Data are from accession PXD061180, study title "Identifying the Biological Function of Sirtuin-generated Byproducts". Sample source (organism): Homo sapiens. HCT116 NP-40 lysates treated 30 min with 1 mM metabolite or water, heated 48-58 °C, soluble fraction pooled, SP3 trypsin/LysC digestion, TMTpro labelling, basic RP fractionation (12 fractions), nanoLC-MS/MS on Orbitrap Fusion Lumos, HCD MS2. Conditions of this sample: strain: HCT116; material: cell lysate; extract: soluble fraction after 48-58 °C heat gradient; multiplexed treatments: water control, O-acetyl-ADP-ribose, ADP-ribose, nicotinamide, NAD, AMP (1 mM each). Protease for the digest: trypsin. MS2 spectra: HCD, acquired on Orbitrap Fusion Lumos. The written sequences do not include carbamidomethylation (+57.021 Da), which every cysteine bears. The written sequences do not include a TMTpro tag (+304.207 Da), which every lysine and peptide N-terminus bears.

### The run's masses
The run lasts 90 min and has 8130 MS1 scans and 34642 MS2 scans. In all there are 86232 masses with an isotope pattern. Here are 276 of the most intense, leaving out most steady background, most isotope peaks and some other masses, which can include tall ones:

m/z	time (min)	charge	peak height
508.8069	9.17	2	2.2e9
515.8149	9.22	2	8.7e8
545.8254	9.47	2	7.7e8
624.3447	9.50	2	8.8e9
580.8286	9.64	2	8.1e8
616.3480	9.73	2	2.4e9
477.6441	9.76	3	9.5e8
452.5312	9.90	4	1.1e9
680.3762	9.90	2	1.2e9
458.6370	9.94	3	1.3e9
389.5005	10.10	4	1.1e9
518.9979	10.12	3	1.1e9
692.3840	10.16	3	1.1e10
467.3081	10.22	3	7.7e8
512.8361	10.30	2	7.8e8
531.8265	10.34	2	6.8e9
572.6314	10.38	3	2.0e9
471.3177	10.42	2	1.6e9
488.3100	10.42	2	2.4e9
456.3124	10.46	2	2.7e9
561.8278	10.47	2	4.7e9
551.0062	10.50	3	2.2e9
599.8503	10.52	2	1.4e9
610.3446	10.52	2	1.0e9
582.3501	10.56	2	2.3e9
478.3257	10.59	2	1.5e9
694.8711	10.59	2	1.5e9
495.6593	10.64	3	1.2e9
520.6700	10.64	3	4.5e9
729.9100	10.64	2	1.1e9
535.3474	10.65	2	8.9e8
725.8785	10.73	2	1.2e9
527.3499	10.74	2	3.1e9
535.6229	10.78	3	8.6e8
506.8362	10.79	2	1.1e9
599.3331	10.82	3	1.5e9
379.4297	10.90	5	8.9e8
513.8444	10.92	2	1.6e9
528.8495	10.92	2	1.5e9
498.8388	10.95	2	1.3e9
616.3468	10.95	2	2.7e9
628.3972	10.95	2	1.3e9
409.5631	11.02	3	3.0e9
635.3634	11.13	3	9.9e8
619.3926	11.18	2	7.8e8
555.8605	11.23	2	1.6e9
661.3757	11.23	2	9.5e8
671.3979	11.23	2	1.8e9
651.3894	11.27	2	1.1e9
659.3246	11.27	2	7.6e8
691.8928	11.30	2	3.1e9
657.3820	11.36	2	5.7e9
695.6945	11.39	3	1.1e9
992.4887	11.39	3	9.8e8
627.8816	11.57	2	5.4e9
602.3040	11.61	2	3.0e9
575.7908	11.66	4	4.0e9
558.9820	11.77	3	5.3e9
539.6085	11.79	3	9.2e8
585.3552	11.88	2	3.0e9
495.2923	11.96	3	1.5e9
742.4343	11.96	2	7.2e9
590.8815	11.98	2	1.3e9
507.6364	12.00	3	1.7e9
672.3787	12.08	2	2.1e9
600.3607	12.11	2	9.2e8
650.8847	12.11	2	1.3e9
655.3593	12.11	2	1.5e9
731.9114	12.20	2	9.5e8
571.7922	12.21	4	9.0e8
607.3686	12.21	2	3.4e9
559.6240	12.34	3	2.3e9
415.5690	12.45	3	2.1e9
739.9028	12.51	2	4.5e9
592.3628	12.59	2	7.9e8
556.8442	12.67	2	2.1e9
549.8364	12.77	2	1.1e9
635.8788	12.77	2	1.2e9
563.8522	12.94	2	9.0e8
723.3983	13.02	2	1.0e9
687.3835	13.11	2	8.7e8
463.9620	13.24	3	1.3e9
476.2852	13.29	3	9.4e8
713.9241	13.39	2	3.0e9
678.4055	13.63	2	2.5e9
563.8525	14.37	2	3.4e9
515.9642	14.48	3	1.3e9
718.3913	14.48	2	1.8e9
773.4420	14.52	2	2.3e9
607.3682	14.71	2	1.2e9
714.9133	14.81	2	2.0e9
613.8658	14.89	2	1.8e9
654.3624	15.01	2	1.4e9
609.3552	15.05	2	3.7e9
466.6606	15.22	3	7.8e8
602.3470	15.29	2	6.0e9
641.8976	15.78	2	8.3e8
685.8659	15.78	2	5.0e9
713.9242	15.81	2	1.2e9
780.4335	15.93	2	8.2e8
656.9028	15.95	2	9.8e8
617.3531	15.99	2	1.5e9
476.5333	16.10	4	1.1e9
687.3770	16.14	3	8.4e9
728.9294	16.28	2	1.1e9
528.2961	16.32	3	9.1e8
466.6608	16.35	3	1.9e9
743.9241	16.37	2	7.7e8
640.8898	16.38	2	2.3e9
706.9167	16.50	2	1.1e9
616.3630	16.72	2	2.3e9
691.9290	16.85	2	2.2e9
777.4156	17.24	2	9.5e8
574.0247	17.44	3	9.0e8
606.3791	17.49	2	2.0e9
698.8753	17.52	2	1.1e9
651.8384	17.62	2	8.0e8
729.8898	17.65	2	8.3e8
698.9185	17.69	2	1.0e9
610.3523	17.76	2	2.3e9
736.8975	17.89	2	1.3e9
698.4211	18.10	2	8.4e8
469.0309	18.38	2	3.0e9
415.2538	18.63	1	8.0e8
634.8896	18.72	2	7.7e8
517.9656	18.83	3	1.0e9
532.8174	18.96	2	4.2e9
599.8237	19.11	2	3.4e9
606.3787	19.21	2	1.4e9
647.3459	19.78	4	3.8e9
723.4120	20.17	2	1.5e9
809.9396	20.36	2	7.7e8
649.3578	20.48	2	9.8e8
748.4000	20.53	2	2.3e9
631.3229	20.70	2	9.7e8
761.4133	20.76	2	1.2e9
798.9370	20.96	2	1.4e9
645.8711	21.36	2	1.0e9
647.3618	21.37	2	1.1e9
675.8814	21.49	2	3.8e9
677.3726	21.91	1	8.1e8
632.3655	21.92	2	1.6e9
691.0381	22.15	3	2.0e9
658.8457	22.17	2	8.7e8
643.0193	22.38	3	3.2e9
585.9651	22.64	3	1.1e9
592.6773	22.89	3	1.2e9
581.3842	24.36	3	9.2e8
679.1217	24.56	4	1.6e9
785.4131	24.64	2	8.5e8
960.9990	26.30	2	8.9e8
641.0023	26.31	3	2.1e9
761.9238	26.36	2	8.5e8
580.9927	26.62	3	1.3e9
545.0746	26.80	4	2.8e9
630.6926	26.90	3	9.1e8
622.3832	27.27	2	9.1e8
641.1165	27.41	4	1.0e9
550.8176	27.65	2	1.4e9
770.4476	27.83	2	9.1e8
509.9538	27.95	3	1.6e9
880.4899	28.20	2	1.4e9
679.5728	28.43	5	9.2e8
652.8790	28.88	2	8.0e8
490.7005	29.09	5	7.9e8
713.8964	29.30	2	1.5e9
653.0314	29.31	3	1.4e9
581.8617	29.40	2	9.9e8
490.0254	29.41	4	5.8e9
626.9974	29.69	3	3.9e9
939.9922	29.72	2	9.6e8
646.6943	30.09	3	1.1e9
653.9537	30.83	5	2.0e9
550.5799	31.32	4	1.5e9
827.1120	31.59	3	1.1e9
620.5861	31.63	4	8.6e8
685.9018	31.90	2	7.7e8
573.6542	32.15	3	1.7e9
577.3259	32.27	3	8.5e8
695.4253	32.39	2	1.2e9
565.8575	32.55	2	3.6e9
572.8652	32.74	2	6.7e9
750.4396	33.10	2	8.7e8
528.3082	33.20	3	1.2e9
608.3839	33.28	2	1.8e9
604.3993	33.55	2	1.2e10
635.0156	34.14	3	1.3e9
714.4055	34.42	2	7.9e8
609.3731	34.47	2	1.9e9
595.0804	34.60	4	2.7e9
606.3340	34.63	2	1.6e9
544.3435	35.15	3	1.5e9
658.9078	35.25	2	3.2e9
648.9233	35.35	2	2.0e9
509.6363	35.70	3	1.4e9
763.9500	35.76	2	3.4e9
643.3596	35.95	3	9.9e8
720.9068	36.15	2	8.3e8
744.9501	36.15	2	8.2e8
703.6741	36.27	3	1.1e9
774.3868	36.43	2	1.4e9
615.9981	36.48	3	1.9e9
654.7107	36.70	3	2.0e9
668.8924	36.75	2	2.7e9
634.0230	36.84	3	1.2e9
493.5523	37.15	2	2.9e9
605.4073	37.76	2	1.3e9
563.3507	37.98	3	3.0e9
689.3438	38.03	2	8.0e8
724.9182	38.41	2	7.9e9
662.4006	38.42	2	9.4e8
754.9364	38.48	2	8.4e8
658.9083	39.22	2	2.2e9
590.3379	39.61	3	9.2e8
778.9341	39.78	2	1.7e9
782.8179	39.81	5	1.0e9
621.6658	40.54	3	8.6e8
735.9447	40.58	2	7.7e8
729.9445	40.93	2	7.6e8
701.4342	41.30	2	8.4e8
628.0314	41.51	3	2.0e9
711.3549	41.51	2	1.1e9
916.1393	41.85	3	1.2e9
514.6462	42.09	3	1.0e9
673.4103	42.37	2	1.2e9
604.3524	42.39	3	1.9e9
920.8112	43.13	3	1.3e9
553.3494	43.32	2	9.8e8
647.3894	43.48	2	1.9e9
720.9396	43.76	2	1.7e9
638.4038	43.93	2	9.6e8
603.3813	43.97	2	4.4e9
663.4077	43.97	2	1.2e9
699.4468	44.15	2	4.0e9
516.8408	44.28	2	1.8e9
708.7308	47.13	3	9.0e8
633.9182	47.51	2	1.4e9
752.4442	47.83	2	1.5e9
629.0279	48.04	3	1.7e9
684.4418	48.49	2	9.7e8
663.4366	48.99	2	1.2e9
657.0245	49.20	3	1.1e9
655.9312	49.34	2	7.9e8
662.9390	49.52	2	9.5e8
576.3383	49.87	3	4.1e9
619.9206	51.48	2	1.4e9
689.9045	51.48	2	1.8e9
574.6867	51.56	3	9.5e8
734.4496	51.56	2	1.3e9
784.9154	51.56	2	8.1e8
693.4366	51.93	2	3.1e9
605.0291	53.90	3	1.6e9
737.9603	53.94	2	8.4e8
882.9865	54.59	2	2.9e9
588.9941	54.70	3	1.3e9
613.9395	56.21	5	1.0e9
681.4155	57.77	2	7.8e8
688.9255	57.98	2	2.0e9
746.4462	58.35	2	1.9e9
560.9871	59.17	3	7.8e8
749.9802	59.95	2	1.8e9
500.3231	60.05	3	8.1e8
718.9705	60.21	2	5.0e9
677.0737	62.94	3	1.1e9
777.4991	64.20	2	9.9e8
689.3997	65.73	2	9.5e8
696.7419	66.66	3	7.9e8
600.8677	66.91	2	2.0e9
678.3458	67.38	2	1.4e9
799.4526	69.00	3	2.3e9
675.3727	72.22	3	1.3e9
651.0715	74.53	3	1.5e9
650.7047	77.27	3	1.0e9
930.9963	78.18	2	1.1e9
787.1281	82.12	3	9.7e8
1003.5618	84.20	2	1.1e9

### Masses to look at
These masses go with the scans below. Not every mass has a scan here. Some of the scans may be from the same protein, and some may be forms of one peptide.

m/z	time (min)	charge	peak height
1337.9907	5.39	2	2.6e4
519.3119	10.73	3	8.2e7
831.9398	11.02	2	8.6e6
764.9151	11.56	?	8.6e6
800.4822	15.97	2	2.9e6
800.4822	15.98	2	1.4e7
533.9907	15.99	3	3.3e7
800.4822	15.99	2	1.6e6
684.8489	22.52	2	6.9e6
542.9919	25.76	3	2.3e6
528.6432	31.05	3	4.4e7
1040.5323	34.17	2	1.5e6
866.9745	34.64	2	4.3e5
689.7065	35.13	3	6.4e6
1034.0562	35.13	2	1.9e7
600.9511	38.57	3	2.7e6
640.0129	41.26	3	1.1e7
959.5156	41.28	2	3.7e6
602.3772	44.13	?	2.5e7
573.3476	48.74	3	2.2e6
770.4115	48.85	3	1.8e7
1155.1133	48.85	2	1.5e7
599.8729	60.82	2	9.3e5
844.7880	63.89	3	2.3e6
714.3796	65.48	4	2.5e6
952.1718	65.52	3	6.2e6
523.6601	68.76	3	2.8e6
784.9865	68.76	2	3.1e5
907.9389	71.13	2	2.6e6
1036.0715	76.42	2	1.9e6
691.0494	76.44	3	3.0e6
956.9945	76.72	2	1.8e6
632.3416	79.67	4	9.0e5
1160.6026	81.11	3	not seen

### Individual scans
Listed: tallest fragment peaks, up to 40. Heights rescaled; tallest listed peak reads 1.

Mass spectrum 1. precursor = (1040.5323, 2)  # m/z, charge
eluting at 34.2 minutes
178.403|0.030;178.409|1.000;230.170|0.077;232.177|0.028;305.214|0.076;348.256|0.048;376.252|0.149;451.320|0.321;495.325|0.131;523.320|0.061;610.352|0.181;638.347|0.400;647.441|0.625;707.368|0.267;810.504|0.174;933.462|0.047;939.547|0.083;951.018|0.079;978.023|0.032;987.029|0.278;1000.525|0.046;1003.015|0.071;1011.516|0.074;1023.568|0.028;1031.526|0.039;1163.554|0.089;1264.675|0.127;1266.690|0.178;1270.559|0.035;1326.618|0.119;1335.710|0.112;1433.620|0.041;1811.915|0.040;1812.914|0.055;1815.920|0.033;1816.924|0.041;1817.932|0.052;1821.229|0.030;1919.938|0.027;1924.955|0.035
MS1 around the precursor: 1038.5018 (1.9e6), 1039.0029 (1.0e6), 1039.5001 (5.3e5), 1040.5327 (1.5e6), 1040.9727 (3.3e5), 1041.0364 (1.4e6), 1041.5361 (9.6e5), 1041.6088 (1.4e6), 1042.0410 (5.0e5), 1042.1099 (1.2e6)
Explained peaks: 451.32: y1; 647.44: y3; 810.50: y4; 939.55: y5; 376.25: b1; 523.32: b2; 638.35: b3; 1270.56: b8; 1433.62: b9; 1023.57: y6-NH3; 1264.68: y8-H2O; 348.26: a1; 495.33: a2; 610.35: a3; 1031.53: prec-H2O^2; 305.21: tag ion
Suggested sequence: AFDCP(ox)ETEYPVK
How sure: 0.75
Other candidates: another sequence or form, 0.25
Source protein: Nardilysin (NRDC, O43847), if the peptide is right

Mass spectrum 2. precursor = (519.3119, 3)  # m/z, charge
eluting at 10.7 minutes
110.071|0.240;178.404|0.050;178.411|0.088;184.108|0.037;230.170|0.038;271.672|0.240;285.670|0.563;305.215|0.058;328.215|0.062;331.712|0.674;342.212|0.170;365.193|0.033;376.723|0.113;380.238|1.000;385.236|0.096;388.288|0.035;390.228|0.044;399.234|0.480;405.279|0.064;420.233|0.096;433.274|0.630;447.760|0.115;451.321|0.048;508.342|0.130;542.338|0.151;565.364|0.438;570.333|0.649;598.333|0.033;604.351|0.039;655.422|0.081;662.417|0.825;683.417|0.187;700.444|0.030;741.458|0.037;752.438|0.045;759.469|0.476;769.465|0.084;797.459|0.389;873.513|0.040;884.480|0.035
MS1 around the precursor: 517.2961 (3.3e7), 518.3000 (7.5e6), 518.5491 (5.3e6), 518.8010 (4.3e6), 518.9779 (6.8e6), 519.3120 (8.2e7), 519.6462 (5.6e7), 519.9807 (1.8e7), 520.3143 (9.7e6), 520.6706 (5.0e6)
Explained peaks: 451.32: y1; 508.34: y2; 565.36: y3; 662.42: y4; 331.71: y4^2; 759.47: y5; 380.24: y5^2; 873.51: y6; 433.27: b1; 570.33: b2; 285.67: b2^2; 683.42: b3; 342.21: b3^2; 797.46: b4; 399.23: b4^2; 447.76: b5^2; 390.23: b4-H2O^2; 405.28: a1; 542.34: a2; 655.42: a3; 769.47: a4; 365.19: internal HLN; 110.07: immonium H; 305.22: tag ion
Suggested sequence: QHLNPPGGK
How sure: 0.99
Source protein: Jupiter microtubule associated homolog 2 (JPT2, Q9H910)

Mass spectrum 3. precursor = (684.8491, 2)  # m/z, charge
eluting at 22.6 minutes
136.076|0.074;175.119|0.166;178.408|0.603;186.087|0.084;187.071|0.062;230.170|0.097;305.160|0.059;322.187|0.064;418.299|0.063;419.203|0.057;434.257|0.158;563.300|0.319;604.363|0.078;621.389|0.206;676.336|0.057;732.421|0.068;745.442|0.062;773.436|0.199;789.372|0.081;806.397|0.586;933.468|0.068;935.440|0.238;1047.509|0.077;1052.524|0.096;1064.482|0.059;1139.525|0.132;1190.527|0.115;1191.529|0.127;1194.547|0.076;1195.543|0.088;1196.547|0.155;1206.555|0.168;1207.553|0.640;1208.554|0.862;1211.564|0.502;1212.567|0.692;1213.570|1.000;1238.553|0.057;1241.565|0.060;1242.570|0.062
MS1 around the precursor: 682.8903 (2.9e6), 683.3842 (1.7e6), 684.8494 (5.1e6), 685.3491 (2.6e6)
Explained peaks: 175.12: y1; 322.19: y2; 806.40: y6; 935.44: y7; 434.26: b1; 563.30: b2; 773.44: b4; 933.47: b5; 1047.51: b6; 305.16: y2-NH3; 419.20: y3-NH3; 789.37: y6-NH3; 745.44: a4; 676.34: prec-NH3^2
Suggested sequence: EEPLCNFR
How sure: 0.99
Source protein: Gem-associated protein 5 (GEMIN5, Q8TEQ6)

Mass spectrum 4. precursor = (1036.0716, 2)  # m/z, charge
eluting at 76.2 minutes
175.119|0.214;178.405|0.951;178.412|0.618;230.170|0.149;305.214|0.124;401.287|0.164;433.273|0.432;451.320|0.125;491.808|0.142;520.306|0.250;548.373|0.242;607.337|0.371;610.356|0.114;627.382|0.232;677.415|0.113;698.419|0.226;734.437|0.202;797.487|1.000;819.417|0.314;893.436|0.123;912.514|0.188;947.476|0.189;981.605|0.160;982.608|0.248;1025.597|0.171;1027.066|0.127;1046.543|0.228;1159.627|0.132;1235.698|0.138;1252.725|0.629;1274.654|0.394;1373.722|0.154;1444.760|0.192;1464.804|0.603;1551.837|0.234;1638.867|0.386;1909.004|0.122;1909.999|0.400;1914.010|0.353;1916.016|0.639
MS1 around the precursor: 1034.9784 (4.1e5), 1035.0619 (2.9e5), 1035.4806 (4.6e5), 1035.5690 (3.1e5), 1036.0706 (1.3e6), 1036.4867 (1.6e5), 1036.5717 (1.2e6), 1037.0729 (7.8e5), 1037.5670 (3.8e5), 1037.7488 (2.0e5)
Explained peaks: 175.12: y1; 401.29: y3; 627.38: y5; 698.42: y6; 797.49: y7; 912.51: y8; 1025.60: y9; 1252.73: y11; 1464.80: y13; 1551.84: y14; 1638.87: y15; 433.27: b1; 520.31: b2; 607.34: b3; 819.42: b5; 947.48: b6; 1046.54: b7; 1159.63: b8; 1274.65: b9; 1373.72: b10; 1444.76: b11; 610.36: y5-NH3; 1235.70: y11-NH3; 1027.07: prec-H2O^2; 305.21: tag ion
Suggested sequence: QSSPDQVIDVAPELLR
How sure: 0.99
Source protein: Importin-4 (IPO4, Q8TEX9)

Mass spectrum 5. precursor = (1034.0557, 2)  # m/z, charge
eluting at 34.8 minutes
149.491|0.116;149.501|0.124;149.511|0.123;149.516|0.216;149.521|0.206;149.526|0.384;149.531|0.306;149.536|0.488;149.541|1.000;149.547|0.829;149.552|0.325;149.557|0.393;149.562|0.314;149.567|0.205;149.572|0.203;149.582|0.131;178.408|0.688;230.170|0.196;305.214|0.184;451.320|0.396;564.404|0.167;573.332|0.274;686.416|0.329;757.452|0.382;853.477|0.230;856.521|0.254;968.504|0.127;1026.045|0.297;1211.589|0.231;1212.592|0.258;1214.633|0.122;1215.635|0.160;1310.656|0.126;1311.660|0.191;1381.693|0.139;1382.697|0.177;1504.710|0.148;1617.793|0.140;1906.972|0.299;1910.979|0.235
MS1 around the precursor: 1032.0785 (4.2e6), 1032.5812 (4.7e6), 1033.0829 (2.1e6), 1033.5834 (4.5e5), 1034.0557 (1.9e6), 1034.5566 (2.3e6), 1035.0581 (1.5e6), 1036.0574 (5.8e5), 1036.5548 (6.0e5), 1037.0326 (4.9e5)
Explained peaks: 451.32: y1; 564.40: y2; 853.48: y4; 968.50: y5; 1211.59: y7; 1310.66: y8; 1381.69: y9; 573.33: b3; 686.42: b4; 757.45: b5; 856.52: b6; 1214.63: b9; 305.21: tag ion; 1212.59: y7 isotope; 1215.64: b9 isotope; 1311.66: y8 isotope; 1382.70: y9 isotope
Suggested sequence: PGNLAVNEDCELK
How sure: 0.99
Source protein: Mitogen-activated protein kinase 12 (MAPK12, P53778) (or a close relative)

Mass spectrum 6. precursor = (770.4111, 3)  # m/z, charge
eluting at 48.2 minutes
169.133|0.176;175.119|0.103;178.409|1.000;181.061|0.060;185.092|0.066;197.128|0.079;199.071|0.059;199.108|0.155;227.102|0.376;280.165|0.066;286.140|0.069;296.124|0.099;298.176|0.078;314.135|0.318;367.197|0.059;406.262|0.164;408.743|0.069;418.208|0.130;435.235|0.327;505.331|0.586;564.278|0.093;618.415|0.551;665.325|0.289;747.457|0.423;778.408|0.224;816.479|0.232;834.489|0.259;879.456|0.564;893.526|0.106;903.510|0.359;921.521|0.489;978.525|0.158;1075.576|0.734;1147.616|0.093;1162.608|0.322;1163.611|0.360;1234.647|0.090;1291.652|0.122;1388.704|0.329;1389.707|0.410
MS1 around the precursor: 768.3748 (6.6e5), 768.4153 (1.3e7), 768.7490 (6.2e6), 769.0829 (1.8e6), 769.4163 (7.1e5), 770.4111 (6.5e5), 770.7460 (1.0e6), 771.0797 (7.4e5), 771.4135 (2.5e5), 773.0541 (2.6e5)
Explained peaks: 175.12: y1; 435.24: y3; 564.28: y4; 665.33: y5; 778.41: y6; 879.46: y7; 978.53: y8; 1075.58: y9; 1162.61: y10; 1291.65: y11; 1388.70: y12; 406.26: b1; 505.33: b2; 618.42: b3; 747.46: b4; 834.49: b5; 921.52: b6; 1147.62: b8; 1234.65: b9; 418.21: y3-NH3; 816.48: b5-H2O; 903.51: b6-H2O; 893.53: a6; 169.13: internal PV-CO; 185.09: internal SP; 197.13: internal PV; 199.11: internal PE-CO; 227.10: internal PE; 280.17: internal PVT-H2O; 296.12: internal SPE-H2O; 298.18: internal PVT; 314.14: internal SPE; 1163.61: y10 isotope; 1389.71: y12 isotope
Suggested sequence: TVIESSPESPVTITEPYR
How sure: 0.99
Source protein: Gem-associated protein 5 (GEMIN5, Q8TEQ6)

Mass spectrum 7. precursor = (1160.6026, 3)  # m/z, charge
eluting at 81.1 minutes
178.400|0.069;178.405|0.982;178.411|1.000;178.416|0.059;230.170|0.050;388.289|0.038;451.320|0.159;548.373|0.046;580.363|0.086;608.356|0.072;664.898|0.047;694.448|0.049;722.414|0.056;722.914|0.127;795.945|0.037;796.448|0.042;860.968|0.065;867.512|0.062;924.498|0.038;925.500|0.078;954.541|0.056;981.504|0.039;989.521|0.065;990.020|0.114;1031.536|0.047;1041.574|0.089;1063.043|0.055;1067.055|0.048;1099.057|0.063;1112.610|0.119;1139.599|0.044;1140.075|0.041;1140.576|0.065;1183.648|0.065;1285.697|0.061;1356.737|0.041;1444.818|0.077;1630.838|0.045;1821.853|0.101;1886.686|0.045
Explained peaks: nothing assigned
Suggested sequence: no peptide assigned

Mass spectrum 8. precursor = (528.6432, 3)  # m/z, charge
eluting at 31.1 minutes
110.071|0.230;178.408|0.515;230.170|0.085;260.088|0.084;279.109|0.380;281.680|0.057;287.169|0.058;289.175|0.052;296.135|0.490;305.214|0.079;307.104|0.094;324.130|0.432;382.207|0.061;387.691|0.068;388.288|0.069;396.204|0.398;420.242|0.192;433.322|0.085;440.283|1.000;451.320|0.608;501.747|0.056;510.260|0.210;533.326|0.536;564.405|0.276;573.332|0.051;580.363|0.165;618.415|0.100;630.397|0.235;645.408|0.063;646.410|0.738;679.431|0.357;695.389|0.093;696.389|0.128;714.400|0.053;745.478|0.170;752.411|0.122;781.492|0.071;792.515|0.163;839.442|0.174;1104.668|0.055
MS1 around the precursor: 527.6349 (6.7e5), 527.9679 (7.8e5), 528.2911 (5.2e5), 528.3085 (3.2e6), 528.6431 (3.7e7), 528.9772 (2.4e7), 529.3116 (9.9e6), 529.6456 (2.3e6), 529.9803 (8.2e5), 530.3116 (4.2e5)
Explained peaks: 451.32: y1; 580.36: y2; 695.39: y3; 752.41: y4; 839.44: y5; 420.24: b1; 533.33: b2; 646.41: b3; 745.48: b4; 281.68: y2-H2O^2; 618.42: a3; 260.09: internal SGD; 305.21: tag ion
Suggested sequence: DLIVSGDEK
How sure: 0.99
Source protein: Gem-associated protein 5 (GEMIN5, Q8TEQ6)

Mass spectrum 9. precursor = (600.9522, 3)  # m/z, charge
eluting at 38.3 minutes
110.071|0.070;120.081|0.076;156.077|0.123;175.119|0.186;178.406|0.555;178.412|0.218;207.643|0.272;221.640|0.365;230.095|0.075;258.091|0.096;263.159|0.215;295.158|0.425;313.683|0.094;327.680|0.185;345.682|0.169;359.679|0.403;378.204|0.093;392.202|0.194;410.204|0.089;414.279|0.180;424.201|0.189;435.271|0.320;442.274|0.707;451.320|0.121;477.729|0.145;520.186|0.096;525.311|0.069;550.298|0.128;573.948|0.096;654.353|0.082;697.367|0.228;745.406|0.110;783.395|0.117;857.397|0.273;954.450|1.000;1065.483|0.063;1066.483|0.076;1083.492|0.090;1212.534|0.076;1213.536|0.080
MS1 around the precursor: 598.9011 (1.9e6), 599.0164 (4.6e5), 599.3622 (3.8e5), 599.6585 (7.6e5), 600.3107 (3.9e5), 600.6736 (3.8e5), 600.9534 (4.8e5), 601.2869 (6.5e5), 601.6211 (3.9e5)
Explained peaks: 175.12: y1; 435.27: y3; 550.30: y4; 697.37: y5; 857.40: y6; 954.45: y7; 477.73: y7^2; 1083.49: y8; 1212.53: y9; 442.27: b1; 221.64: b1^2; 295.16: b2^2; 359.68: b3^2; 424.20: b4^2; 1065.48: y8-H2O; 525.31: b2-CH4SO; 654.35: b3-CH4SO; 783.40: b4-CH4SO; 414.28: a1; 230.10: internal PC-CO; 258.09: internal PC; 520.19: internal PCFD; 110.07: immonium H; 120.08: immonium F; 1066.48: y8-H2O isotope; 1213.54: y9 isotope
Suggested sequence: HM(ox)EEPCFDFLR
How sure: 0.99
Source protein: Nardilysin (NRDC, O43847)

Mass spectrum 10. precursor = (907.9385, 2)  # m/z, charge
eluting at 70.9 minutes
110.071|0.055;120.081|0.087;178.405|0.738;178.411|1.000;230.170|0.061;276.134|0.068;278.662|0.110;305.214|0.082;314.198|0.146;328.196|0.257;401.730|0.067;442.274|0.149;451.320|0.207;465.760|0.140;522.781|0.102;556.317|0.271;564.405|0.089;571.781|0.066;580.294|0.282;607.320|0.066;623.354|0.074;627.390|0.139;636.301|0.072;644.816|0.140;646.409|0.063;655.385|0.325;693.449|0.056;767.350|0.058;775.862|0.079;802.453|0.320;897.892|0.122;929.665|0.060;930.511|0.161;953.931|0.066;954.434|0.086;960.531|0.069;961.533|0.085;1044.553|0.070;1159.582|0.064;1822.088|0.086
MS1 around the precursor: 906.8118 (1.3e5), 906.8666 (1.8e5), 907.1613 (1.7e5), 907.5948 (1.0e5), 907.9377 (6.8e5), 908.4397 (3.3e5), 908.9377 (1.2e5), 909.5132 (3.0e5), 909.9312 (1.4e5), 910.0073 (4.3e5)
Explained peaks: 442.27: b1; 556.32: b2; 655.39: b3; 802.45: b4; 930.51: b5; 1044.55: b6; 522.78: b6^2; 1159.58: b7; 580.29: b7^2; 644.82: b8^2; 775.86: b10^2; 571.78: b7-NH3^2; 636.30: b8-NH3^2; 767.35: b10-NH3^2; 627.39: a3; 110.07: immonium H; 120.08: immonium F; 305.21: tag ion
Suggested sequence: HNVFQNDEFDVF
How sure: 0.99
Source protein: Activating signal cointegrator 1 complex subunit 2 (ASCC2, Q9H1I8)

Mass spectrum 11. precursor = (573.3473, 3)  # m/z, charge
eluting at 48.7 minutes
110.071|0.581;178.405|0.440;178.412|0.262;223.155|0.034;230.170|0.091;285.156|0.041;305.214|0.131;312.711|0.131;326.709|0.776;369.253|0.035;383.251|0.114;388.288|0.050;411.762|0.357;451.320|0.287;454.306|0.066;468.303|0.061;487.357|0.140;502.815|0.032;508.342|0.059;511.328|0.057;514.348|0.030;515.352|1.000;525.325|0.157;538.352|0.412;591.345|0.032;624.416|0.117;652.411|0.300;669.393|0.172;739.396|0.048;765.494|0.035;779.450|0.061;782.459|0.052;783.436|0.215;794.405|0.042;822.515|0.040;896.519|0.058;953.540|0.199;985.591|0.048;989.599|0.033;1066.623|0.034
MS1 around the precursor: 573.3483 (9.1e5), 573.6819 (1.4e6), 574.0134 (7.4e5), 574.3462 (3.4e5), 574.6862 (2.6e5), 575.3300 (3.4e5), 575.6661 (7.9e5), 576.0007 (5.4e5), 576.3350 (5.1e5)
Explained peaks: 451.32: y1; 538.35: y2; 669.39: y3; 783.44: y4; 896.52: y5; 953.54: y6; 1066.62: y7; 515.35: b2; 652.41: b3; 326.71: b3^2; 765.49: b4; 383.25: b4^2; 822.52: b5; 411.76: b5^2; 468.30: b6^2; 525.33: b7^2; 487.36: a2; 624.42: a3; 285.16: internal GLN; 110.07: immonium H; 305.21: tag ion
Suggested sequence: PLHIGLNMSK
How sure: 0.99
Source protein: Glomulin (GLMN, Q92990)

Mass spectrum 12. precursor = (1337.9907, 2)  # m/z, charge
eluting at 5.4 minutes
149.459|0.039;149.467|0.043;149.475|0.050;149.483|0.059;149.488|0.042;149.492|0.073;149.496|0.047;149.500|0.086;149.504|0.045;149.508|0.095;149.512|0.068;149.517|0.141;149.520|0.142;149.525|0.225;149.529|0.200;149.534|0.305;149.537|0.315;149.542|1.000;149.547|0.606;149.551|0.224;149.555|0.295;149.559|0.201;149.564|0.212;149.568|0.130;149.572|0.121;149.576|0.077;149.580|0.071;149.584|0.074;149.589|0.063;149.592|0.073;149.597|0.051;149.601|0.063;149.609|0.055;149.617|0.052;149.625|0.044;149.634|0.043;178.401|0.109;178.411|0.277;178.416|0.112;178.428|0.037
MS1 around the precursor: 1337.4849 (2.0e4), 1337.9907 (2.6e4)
Explained peaks: nothing assigned
Suggested sequence: none found

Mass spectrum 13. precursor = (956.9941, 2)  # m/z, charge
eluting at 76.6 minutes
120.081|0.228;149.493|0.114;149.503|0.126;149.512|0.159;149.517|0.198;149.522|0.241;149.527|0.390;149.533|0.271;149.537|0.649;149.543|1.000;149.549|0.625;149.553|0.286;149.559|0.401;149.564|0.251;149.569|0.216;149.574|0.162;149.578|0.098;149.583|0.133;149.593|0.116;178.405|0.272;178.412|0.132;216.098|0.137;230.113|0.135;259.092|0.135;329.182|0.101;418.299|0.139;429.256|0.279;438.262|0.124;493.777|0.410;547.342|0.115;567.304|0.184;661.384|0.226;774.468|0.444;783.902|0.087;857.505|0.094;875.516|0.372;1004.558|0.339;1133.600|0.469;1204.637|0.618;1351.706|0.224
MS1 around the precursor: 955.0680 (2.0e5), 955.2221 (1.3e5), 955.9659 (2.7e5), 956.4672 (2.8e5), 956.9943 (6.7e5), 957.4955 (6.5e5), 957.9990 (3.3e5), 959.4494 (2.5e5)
Explained peaks: 418.30: b1; 547.34: b2; 661.38: b3; 774.47: b4; 875.52: b5; 1004.56: b6; 1133.60: b7; 1204.64: b8; 1351.71: b9; 329.18: y3-H2O; 857.51: b5-H2O; 120.08: immonium F
Suggested sequence: IENLTEEAFNTQVT
How sure: 0.99
Source protein: Nardilysin (NRDC, O43847)

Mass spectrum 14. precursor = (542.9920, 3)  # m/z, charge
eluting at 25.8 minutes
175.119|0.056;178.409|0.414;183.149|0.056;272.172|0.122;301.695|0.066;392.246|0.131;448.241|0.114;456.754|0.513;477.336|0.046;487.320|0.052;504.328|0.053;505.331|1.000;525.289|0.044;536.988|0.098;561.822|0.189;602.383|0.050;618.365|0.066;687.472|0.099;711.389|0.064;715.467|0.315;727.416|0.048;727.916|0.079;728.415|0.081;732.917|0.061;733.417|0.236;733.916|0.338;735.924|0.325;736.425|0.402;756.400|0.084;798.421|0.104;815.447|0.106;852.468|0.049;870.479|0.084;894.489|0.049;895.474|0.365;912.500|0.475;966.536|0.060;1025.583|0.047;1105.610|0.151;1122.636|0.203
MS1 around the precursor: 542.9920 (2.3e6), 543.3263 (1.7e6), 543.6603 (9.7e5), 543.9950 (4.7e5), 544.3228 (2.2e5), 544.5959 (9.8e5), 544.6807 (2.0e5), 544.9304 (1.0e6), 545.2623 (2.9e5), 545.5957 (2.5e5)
Explained peaks: 175.12: y1; 272.17: y2; 728.42: y6; 815.45: y7; 912.50: y8; 456.75: y8^2; 1025.58: y9; 1122.64: y10; 561.82: y10^2; 618.37: y11^2; 392.25: b1; 505.33: b2; 602.38: b3; 715.47: b4; 525.29: y4-NH3; 711.39: y6-NH3; 798.42: y7-NH3; 894.49: y8-H2O; 895.47: y8-NH3; 448.24: y8-NH3^2; 1105.61: y10-NH3; 487.32: b2-H2O; 477.34: a2; 687.47: a4; 536.99: prec-H2O^3
Suggested sequence: SLPLPSSVNRPR
How sure: 0.99
Source protein: Centromere protein M (CENPM, Q9NSP4)

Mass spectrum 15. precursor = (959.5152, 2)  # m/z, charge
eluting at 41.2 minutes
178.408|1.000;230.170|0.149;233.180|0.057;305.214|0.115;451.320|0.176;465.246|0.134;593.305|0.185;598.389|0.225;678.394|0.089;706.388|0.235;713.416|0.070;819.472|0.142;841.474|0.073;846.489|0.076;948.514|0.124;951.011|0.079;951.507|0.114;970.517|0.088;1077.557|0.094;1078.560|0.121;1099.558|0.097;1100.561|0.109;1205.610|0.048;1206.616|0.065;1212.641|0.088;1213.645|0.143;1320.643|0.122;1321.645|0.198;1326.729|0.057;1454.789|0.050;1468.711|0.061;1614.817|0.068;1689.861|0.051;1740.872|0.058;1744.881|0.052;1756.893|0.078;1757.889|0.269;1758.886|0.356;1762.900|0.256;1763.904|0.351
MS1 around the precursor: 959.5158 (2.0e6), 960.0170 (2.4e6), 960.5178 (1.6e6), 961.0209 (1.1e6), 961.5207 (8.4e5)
Explained peaks: 451.32: y1; 598.39: y2; 713.42: y3; 841.47: y4; 970.52: y5; 1099.56: y6; 1212.64: y7; 465.25: b1; 593.31: b2; 706.39: b3; 819.47: b4; 948.51: b5; 1077.56: b6; 1205.61: b7; 1320.64: b8; 678.39: a3; 951.01: prec-NH3^2; 305.21: tag ion; 951.51: prec-NH3^2 isotope; 1078.56: b6 isotope; 1100.56: y6 isotope; 1206.62: b7 isotope
Suggested sequence: CQILEEQDFK
How sure: 0.99
Source protein: Glomulin (GLMN, Q92990)

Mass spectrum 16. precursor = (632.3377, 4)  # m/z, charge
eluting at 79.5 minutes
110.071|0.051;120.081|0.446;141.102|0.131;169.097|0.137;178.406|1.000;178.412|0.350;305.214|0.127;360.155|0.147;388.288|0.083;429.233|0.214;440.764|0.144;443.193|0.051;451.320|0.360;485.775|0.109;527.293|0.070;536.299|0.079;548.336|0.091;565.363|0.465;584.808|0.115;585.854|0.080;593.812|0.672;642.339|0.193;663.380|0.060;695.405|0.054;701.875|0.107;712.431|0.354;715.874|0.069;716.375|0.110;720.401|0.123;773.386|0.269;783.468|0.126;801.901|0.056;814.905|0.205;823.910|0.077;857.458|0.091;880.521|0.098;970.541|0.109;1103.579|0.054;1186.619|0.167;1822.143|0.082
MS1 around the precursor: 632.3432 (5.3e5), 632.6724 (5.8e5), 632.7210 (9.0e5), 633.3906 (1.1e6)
Explained peaks: 451.32: y1; 565.36: y2; 712.43: y3; 783.47: y4; 880.52: y5; 440.76: y5^2; 663.38: b3; 720.40: b4; 857.46: b5; 429.23: b5^2; 970.54: b6; 485.78: b6^2; 536.30: b7^2; 1186.62: b8; 593.81: b8^2; 642.34: b9^2; 715.87: b10^2; 773.39: b11^2; 823.91: b12^2; 548.34: y2-NH3; 695.41: y3-NH3; 527.29: b7-H2O^2; 584.81: b8-H2O^2; 814.91: b12-H2O^2; 141.10: internal PA-CO; 169.10: internal PA; 360.16: internal DPF; 110.07: immonium H; 120.08: immonium F; 305.21: tag ion; 716.38: b10^2 isotope
Suggested sequence: PNFGHLTDPFDTPAFNK
How sure: 0.99
Source protein: Nardilysin (NRDC, O43847)

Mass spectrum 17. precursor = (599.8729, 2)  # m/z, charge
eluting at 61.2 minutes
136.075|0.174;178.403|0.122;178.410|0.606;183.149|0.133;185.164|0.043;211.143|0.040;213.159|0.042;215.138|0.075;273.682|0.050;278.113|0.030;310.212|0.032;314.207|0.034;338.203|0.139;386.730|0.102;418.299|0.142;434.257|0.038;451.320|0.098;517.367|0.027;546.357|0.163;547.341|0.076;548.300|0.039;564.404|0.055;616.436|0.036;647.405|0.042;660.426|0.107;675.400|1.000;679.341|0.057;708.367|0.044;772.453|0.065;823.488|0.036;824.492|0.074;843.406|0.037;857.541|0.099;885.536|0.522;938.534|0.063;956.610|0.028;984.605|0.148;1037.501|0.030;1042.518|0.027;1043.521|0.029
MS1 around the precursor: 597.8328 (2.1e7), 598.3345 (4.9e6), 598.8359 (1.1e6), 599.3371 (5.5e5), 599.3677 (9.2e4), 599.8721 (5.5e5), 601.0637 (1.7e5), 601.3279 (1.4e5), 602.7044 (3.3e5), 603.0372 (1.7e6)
Explained peaks: 215.14: y2; 314.21: y3; 418.30: b1; 546.36: b2; 675.40: b3; 772.45: b4; 885.54: b5; 984.61: b6; 647.41: a3; 857.54: a5; 956.61: a6; 183.15: internal PL-CO; 185.16: internal LV-CO; 211.14: internal PL; 213.16: internal LV; 310.21: internal PLV
Suggested sequence: LQEPLVPV
How sure: 0.99
Source protein: Synaptojanin-1 (SYNJ1, O43426)

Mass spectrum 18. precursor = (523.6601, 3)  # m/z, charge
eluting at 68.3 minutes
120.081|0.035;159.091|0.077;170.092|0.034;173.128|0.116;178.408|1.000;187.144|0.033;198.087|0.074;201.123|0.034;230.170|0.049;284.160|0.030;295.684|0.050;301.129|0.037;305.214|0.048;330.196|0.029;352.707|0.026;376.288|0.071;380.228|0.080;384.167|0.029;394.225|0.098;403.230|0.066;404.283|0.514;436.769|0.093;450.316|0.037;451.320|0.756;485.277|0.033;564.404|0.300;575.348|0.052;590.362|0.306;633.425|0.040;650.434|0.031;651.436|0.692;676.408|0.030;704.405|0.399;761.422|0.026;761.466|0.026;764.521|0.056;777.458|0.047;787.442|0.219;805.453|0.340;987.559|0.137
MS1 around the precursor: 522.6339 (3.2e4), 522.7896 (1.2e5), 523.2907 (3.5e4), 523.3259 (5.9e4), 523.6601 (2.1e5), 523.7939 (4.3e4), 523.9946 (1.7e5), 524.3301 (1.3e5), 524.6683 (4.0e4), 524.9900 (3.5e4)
Explained peaks: 451.32: y1; 564.40: y2; 651.44: y3; 764.52: y4; 404.28: b1; 590.36: b2; 704.41: b3; 805.45: b4; 633.43: y3-H2O; 787.44: b4-H2O; 987.56: b6-H2O; 376.29: a1; 676.41: a3; 777.46: a4; 173.13: internal LS-CO; 201.12: internal LS; 301.13: internal WN; 159.09: immonium W; 305.21: tag ion
Suggested sequence: VWNTLSIK
How sure: 0.99
Source protein: Gem-associated protein 5 (GEMIN5, Q8TEQ6)

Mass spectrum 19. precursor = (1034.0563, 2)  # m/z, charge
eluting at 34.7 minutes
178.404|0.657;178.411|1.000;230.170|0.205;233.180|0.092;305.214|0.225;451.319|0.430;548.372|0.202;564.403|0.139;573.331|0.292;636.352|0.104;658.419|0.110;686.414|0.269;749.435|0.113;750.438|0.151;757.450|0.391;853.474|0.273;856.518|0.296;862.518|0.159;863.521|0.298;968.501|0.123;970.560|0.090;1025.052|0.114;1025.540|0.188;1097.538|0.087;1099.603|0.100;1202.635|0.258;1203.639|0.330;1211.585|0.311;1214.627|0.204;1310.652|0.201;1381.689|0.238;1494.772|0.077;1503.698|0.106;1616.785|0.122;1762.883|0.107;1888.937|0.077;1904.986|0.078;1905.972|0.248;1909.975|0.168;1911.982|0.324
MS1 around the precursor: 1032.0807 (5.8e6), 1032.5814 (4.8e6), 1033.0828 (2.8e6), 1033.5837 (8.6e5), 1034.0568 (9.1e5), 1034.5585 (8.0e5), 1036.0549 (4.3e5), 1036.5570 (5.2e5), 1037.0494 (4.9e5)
The same precursor as scan 5 and at about the same time. Shared peaks include that scan's b9, y1, y2, y4, y5, y7, y8 and y9.
Explained peaks: 451.32: y1; 564.40: y2; 853.47: y4; 968.50: y5; 1097.54: y6; 1211.59: y7; 1310.65: y8; 1381.69: y9; 1494.77: y10; 573.33: b3; 686.41: b4; 757.45: b5; 856.52: b6; 970.56: b7; 1099.60: b8; 1214.63: b9; 1503.70: b11; 1616.79: b12; 658.42: a4; 1025.05: prec-H2O^2; 1025.54: prec-NH3^2; 305.21: tag ion
Suggested sequence: PGNLAVNEDCELK
How sure: 0.99
Source protein: Mitogen-activated protein kinase 12 (MAPK12, P53778) (or a close relative)

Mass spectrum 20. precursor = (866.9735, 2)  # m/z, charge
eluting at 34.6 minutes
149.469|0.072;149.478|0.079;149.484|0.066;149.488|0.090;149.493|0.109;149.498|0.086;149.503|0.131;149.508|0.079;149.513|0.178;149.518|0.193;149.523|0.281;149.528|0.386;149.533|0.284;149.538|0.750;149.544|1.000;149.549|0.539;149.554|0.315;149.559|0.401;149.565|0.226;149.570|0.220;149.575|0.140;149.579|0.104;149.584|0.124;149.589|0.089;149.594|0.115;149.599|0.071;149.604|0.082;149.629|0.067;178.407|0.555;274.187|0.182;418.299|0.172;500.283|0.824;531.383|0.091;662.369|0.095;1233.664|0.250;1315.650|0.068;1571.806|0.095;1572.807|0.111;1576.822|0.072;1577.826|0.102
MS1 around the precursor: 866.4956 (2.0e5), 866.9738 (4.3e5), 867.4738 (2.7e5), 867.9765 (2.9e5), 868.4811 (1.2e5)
Explained peaks: 274.19: y2; 500.28: y4; 1315.65: y12; 418.30: b1; 531.38: b2; 1233.66: b9
Suggested sequence: LLSTAQEADPEVR
How sure: 0.60
Other candidates: another sequence or form, 0.40
Source protein: Importin-4 (IPO4, Q8TEX9), if the peptide is right

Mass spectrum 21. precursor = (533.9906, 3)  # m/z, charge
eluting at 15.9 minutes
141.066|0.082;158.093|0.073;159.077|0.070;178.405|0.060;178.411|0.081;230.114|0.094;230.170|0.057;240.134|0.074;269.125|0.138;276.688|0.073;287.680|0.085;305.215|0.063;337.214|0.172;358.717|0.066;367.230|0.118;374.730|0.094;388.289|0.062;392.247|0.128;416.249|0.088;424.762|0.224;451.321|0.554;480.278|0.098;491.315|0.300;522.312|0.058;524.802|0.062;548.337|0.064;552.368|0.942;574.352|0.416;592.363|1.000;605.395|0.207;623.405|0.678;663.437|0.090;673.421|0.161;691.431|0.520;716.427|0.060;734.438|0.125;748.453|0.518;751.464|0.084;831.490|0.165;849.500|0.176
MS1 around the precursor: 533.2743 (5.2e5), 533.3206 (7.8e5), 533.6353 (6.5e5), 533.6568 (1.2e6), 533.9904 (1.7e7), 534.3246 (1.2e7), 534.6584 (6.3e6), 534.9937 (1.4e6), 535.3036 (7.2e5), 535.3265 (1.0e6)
Explained peaks: 451.32: y1; 552.37: y2; 276.69: y2^2; 623.41: y3; 751.46: y4; 392.25: b1; 491.32: b2; 592.36: b3; 691.43: b4; 748.45: b5; 849.50: b6; 605.40: y3-H2O; 734.44: y4-NH3; 367.23: y4-H2O^2; 574.35: b3-H2O; 673.42: b4-H2O; 831.49: b6-H2O; 663.44: a4; 141.07: internal GT-H2O; 159.08: internal GT; 230.11: internal TQ; 305.22: tag ion
Suggested sequence: SVTVGTQATK
How sure: 0.99
Source protein: Nardilysin (NRDC, O43847)

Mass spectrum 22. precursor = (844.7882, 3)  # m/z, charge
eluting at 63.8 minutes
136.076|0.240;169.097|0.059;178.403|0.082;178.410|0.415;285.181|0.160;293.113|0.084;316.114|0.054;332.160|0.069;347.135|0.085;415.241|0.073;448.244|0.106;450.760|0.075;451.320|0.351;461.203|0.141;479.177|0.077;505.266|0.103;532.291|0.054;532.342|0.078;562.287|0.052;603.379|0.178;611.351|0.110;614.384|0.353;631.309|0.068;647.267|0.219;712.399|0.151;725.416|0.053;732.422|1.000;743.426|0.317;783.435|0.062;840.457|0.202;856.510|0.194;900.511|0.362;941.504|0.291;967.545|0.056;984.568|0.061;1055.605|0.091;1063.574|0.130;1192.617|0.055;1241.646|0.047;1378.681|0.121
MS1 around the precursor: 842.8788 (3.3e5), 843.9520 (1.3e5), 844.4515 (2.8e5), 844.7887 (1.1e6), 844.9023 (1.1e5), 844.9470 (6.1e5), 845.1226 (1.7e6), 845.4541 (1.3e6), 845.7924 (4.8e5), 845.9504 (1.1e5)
Explained peaks: 451.32: y1; 614.38: y2; 743.43: y3; 856.51: y4; 984.57: y5; 1055.61: y6; 532.34: b2; 603.38: b3; 732.42: b4; 900.51: b6; 1063.57: b7; 1192.62: b8; 1378.68: b10; 725.42: y3-H2O; 967.55: y5-NH3; 169.10: internal PA; 293.11: internal YE; 316.11: internal EAD; 332.16: internal PAY; 461.20: internal EPAY; 479.18: internal YEAD; 647.27: internal PAYEAD; 136.08: immonium Y
Suggested sequence: NLAEPAYEADVAQLEYK
How sure: 0.99
Source protein: Nardilysin (NRDC, O43847)

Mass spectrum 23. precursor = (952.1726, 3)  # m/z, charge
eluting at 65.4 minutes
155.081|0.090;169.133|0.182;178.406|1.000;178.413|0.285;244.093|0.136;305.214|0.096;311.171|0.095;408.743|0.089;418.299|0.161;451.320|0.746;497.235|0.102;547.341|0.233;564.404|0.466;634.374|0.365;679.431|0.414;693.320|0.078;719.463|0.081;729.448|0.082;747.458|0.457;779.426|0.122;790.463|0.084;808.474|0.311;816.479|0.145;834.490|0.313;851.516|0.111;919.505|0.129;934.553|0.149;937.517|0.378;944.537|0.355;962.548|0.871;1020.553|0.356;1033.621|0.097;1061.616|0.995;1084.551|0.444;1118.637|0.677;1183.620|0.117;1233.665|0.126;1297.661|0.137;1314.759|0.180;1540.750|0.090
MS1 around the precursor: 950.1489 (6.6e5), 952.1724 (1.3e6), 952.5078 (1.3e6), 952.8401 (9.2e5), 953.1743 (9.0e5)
Explained peaks: 451.32: y1; 564.40: y2; 679.43: y3; 808.47: y4; 937.52: y5; 1084.55: y6; 1183.62: y7; 1297.66: y8; 1540.75: y10; 418.30: b1; 547.34: b2; 634.37: b3; 747.46: b4; 834.49: b5; 962.55: b6; 1061.62: b7; 1118.64: b8; 1314.76: b10; 790.46: y4-H2O; 919.51: y5-H2O; 1020.55: y6-CH4SO; 1233.67: y8-CH4SO; 729.45: b4-H2O; 816.48: b5-H2O; 944.54: b6-H2O; 719.46: a4; 934.55: a6; 1033.62: a7; 155.08: internal GP; 244.09: internal NE; 311.17: internal PVN; 305.21: tag ion
Suggested sequence: LESLSQVGPVNENVM(ox)EEDLK
How sure: 0.99
Source protein: Zinc finger protein 638 (ZNF638, Q14966)

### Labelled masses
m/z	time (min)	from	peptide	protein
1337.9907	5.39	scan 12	not assigned	-
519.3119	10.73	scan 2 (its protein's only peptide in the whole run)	QHLNPPGGK	JPT2 (rests on one peptide)
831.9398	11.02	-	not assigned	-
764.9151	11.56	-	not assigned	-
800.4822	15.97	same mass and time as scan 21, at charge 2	SVTVGTQATK	NRDC
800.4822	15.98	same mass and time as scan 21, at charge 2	SVTVGTQATK	NRDC
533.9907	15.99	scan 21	SVTVGTQATK	NRDC
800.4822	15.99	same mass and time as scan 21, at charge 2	SVTVGTQATK	NRDC
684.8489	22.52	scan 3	EEPLCNFR	GEMIN5
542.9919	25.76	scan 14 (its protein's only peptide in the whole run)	SLPLPSSVNRPR	CENPM (rests on one peptide)
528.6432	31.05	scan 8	DLIVSGDEK	GEMIN5
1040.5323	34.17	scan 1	AFDCP(ox)ETEYPVK (uncertain)	NRDC, if the peptide is right
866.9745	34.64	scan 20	LLSTAQEADPEVR (uncertain)	IPO4, if the peptide is right
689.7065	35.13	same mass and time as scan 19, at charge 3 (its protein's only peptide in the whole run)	PGNLAVNEDCELK	MAPK12 (or a close relative) (rests on one peptide)
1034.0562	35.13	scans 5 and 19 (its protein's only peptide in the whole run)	PGNLAVNEDCELK	MAPK12 (or a close relative) (rests on one peptide)
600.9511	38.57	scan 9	HM(ox)EEPCFDFLR	NRDC
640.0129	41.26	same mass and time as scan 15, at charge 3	CQILEEQDFK	GLMN
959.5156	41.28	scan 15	CQILEEQDFK	GLMN
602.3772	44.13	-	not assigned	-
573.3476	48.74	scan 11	PLHIGLNMSK	GLMN
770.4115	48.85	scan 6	TVIESSPESPVTITEPYR	GEMIN5
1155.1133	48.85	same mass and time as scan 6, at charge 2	TVIESSPESPVTITEPYR	GEMIN5
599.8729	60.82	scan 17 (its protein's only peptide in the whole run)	LQEPLVPV	SYNJ1 (rests on one peptide)
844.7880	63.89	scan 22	NLAEPAYEADVAQLEYK	NRDC
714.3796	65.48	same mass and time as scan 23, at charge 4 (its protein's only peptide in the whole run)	LESLSQVGPVNENVM(ox)EEDLK	ZNF638 (rests on one peptide)
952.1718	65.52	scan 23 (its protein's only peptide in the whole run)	LESLSQVGPVNENVM(ox)EEDLK	ZNF638 (rests on one peptide)
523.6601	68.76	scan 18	VWNTLSIK	GEMIN5
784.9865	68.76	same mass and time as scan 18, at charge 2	VWNTLSIK	GEMIN5
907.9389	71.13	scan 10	HNVFQNDEFDVF	ASCC2
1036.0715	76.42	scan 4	QSSPDQVIDVAPELLR	IPO4
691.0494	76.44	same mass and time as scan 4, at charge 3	QSSPDQVIDVAPELLR	IPO4
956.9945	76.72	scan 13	IENLTEEAFNTQVT	NRDC
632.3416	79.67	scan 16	PNFGHLTDPFDTPAFNK	NRDC
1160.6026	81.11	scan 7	not assigned	-

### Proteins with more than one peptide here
- Scans 3, 6, 8 and 18: 4 peptides of Gem-associated protein 5 (GEMIN5, Q8TEQ6). These scans cover residues 123-131, 406-413, 616-633 and 672-679 of its 1508 residues.
- Scans 9, 13, 16, 21 and 22: 5 peptides of Nardilysin (NRDC, O43847). These scans cover residues 411-427, 735-751, 943-953, 976-985 and 1006-1019 of its 1151 residues. Scan 1 may belong here too.
- Scans 11 and 15: 2 peptides of Glomulin (GLMN, Q92990). These scans cover residues 13-22 and 508-517 of its 594 residues.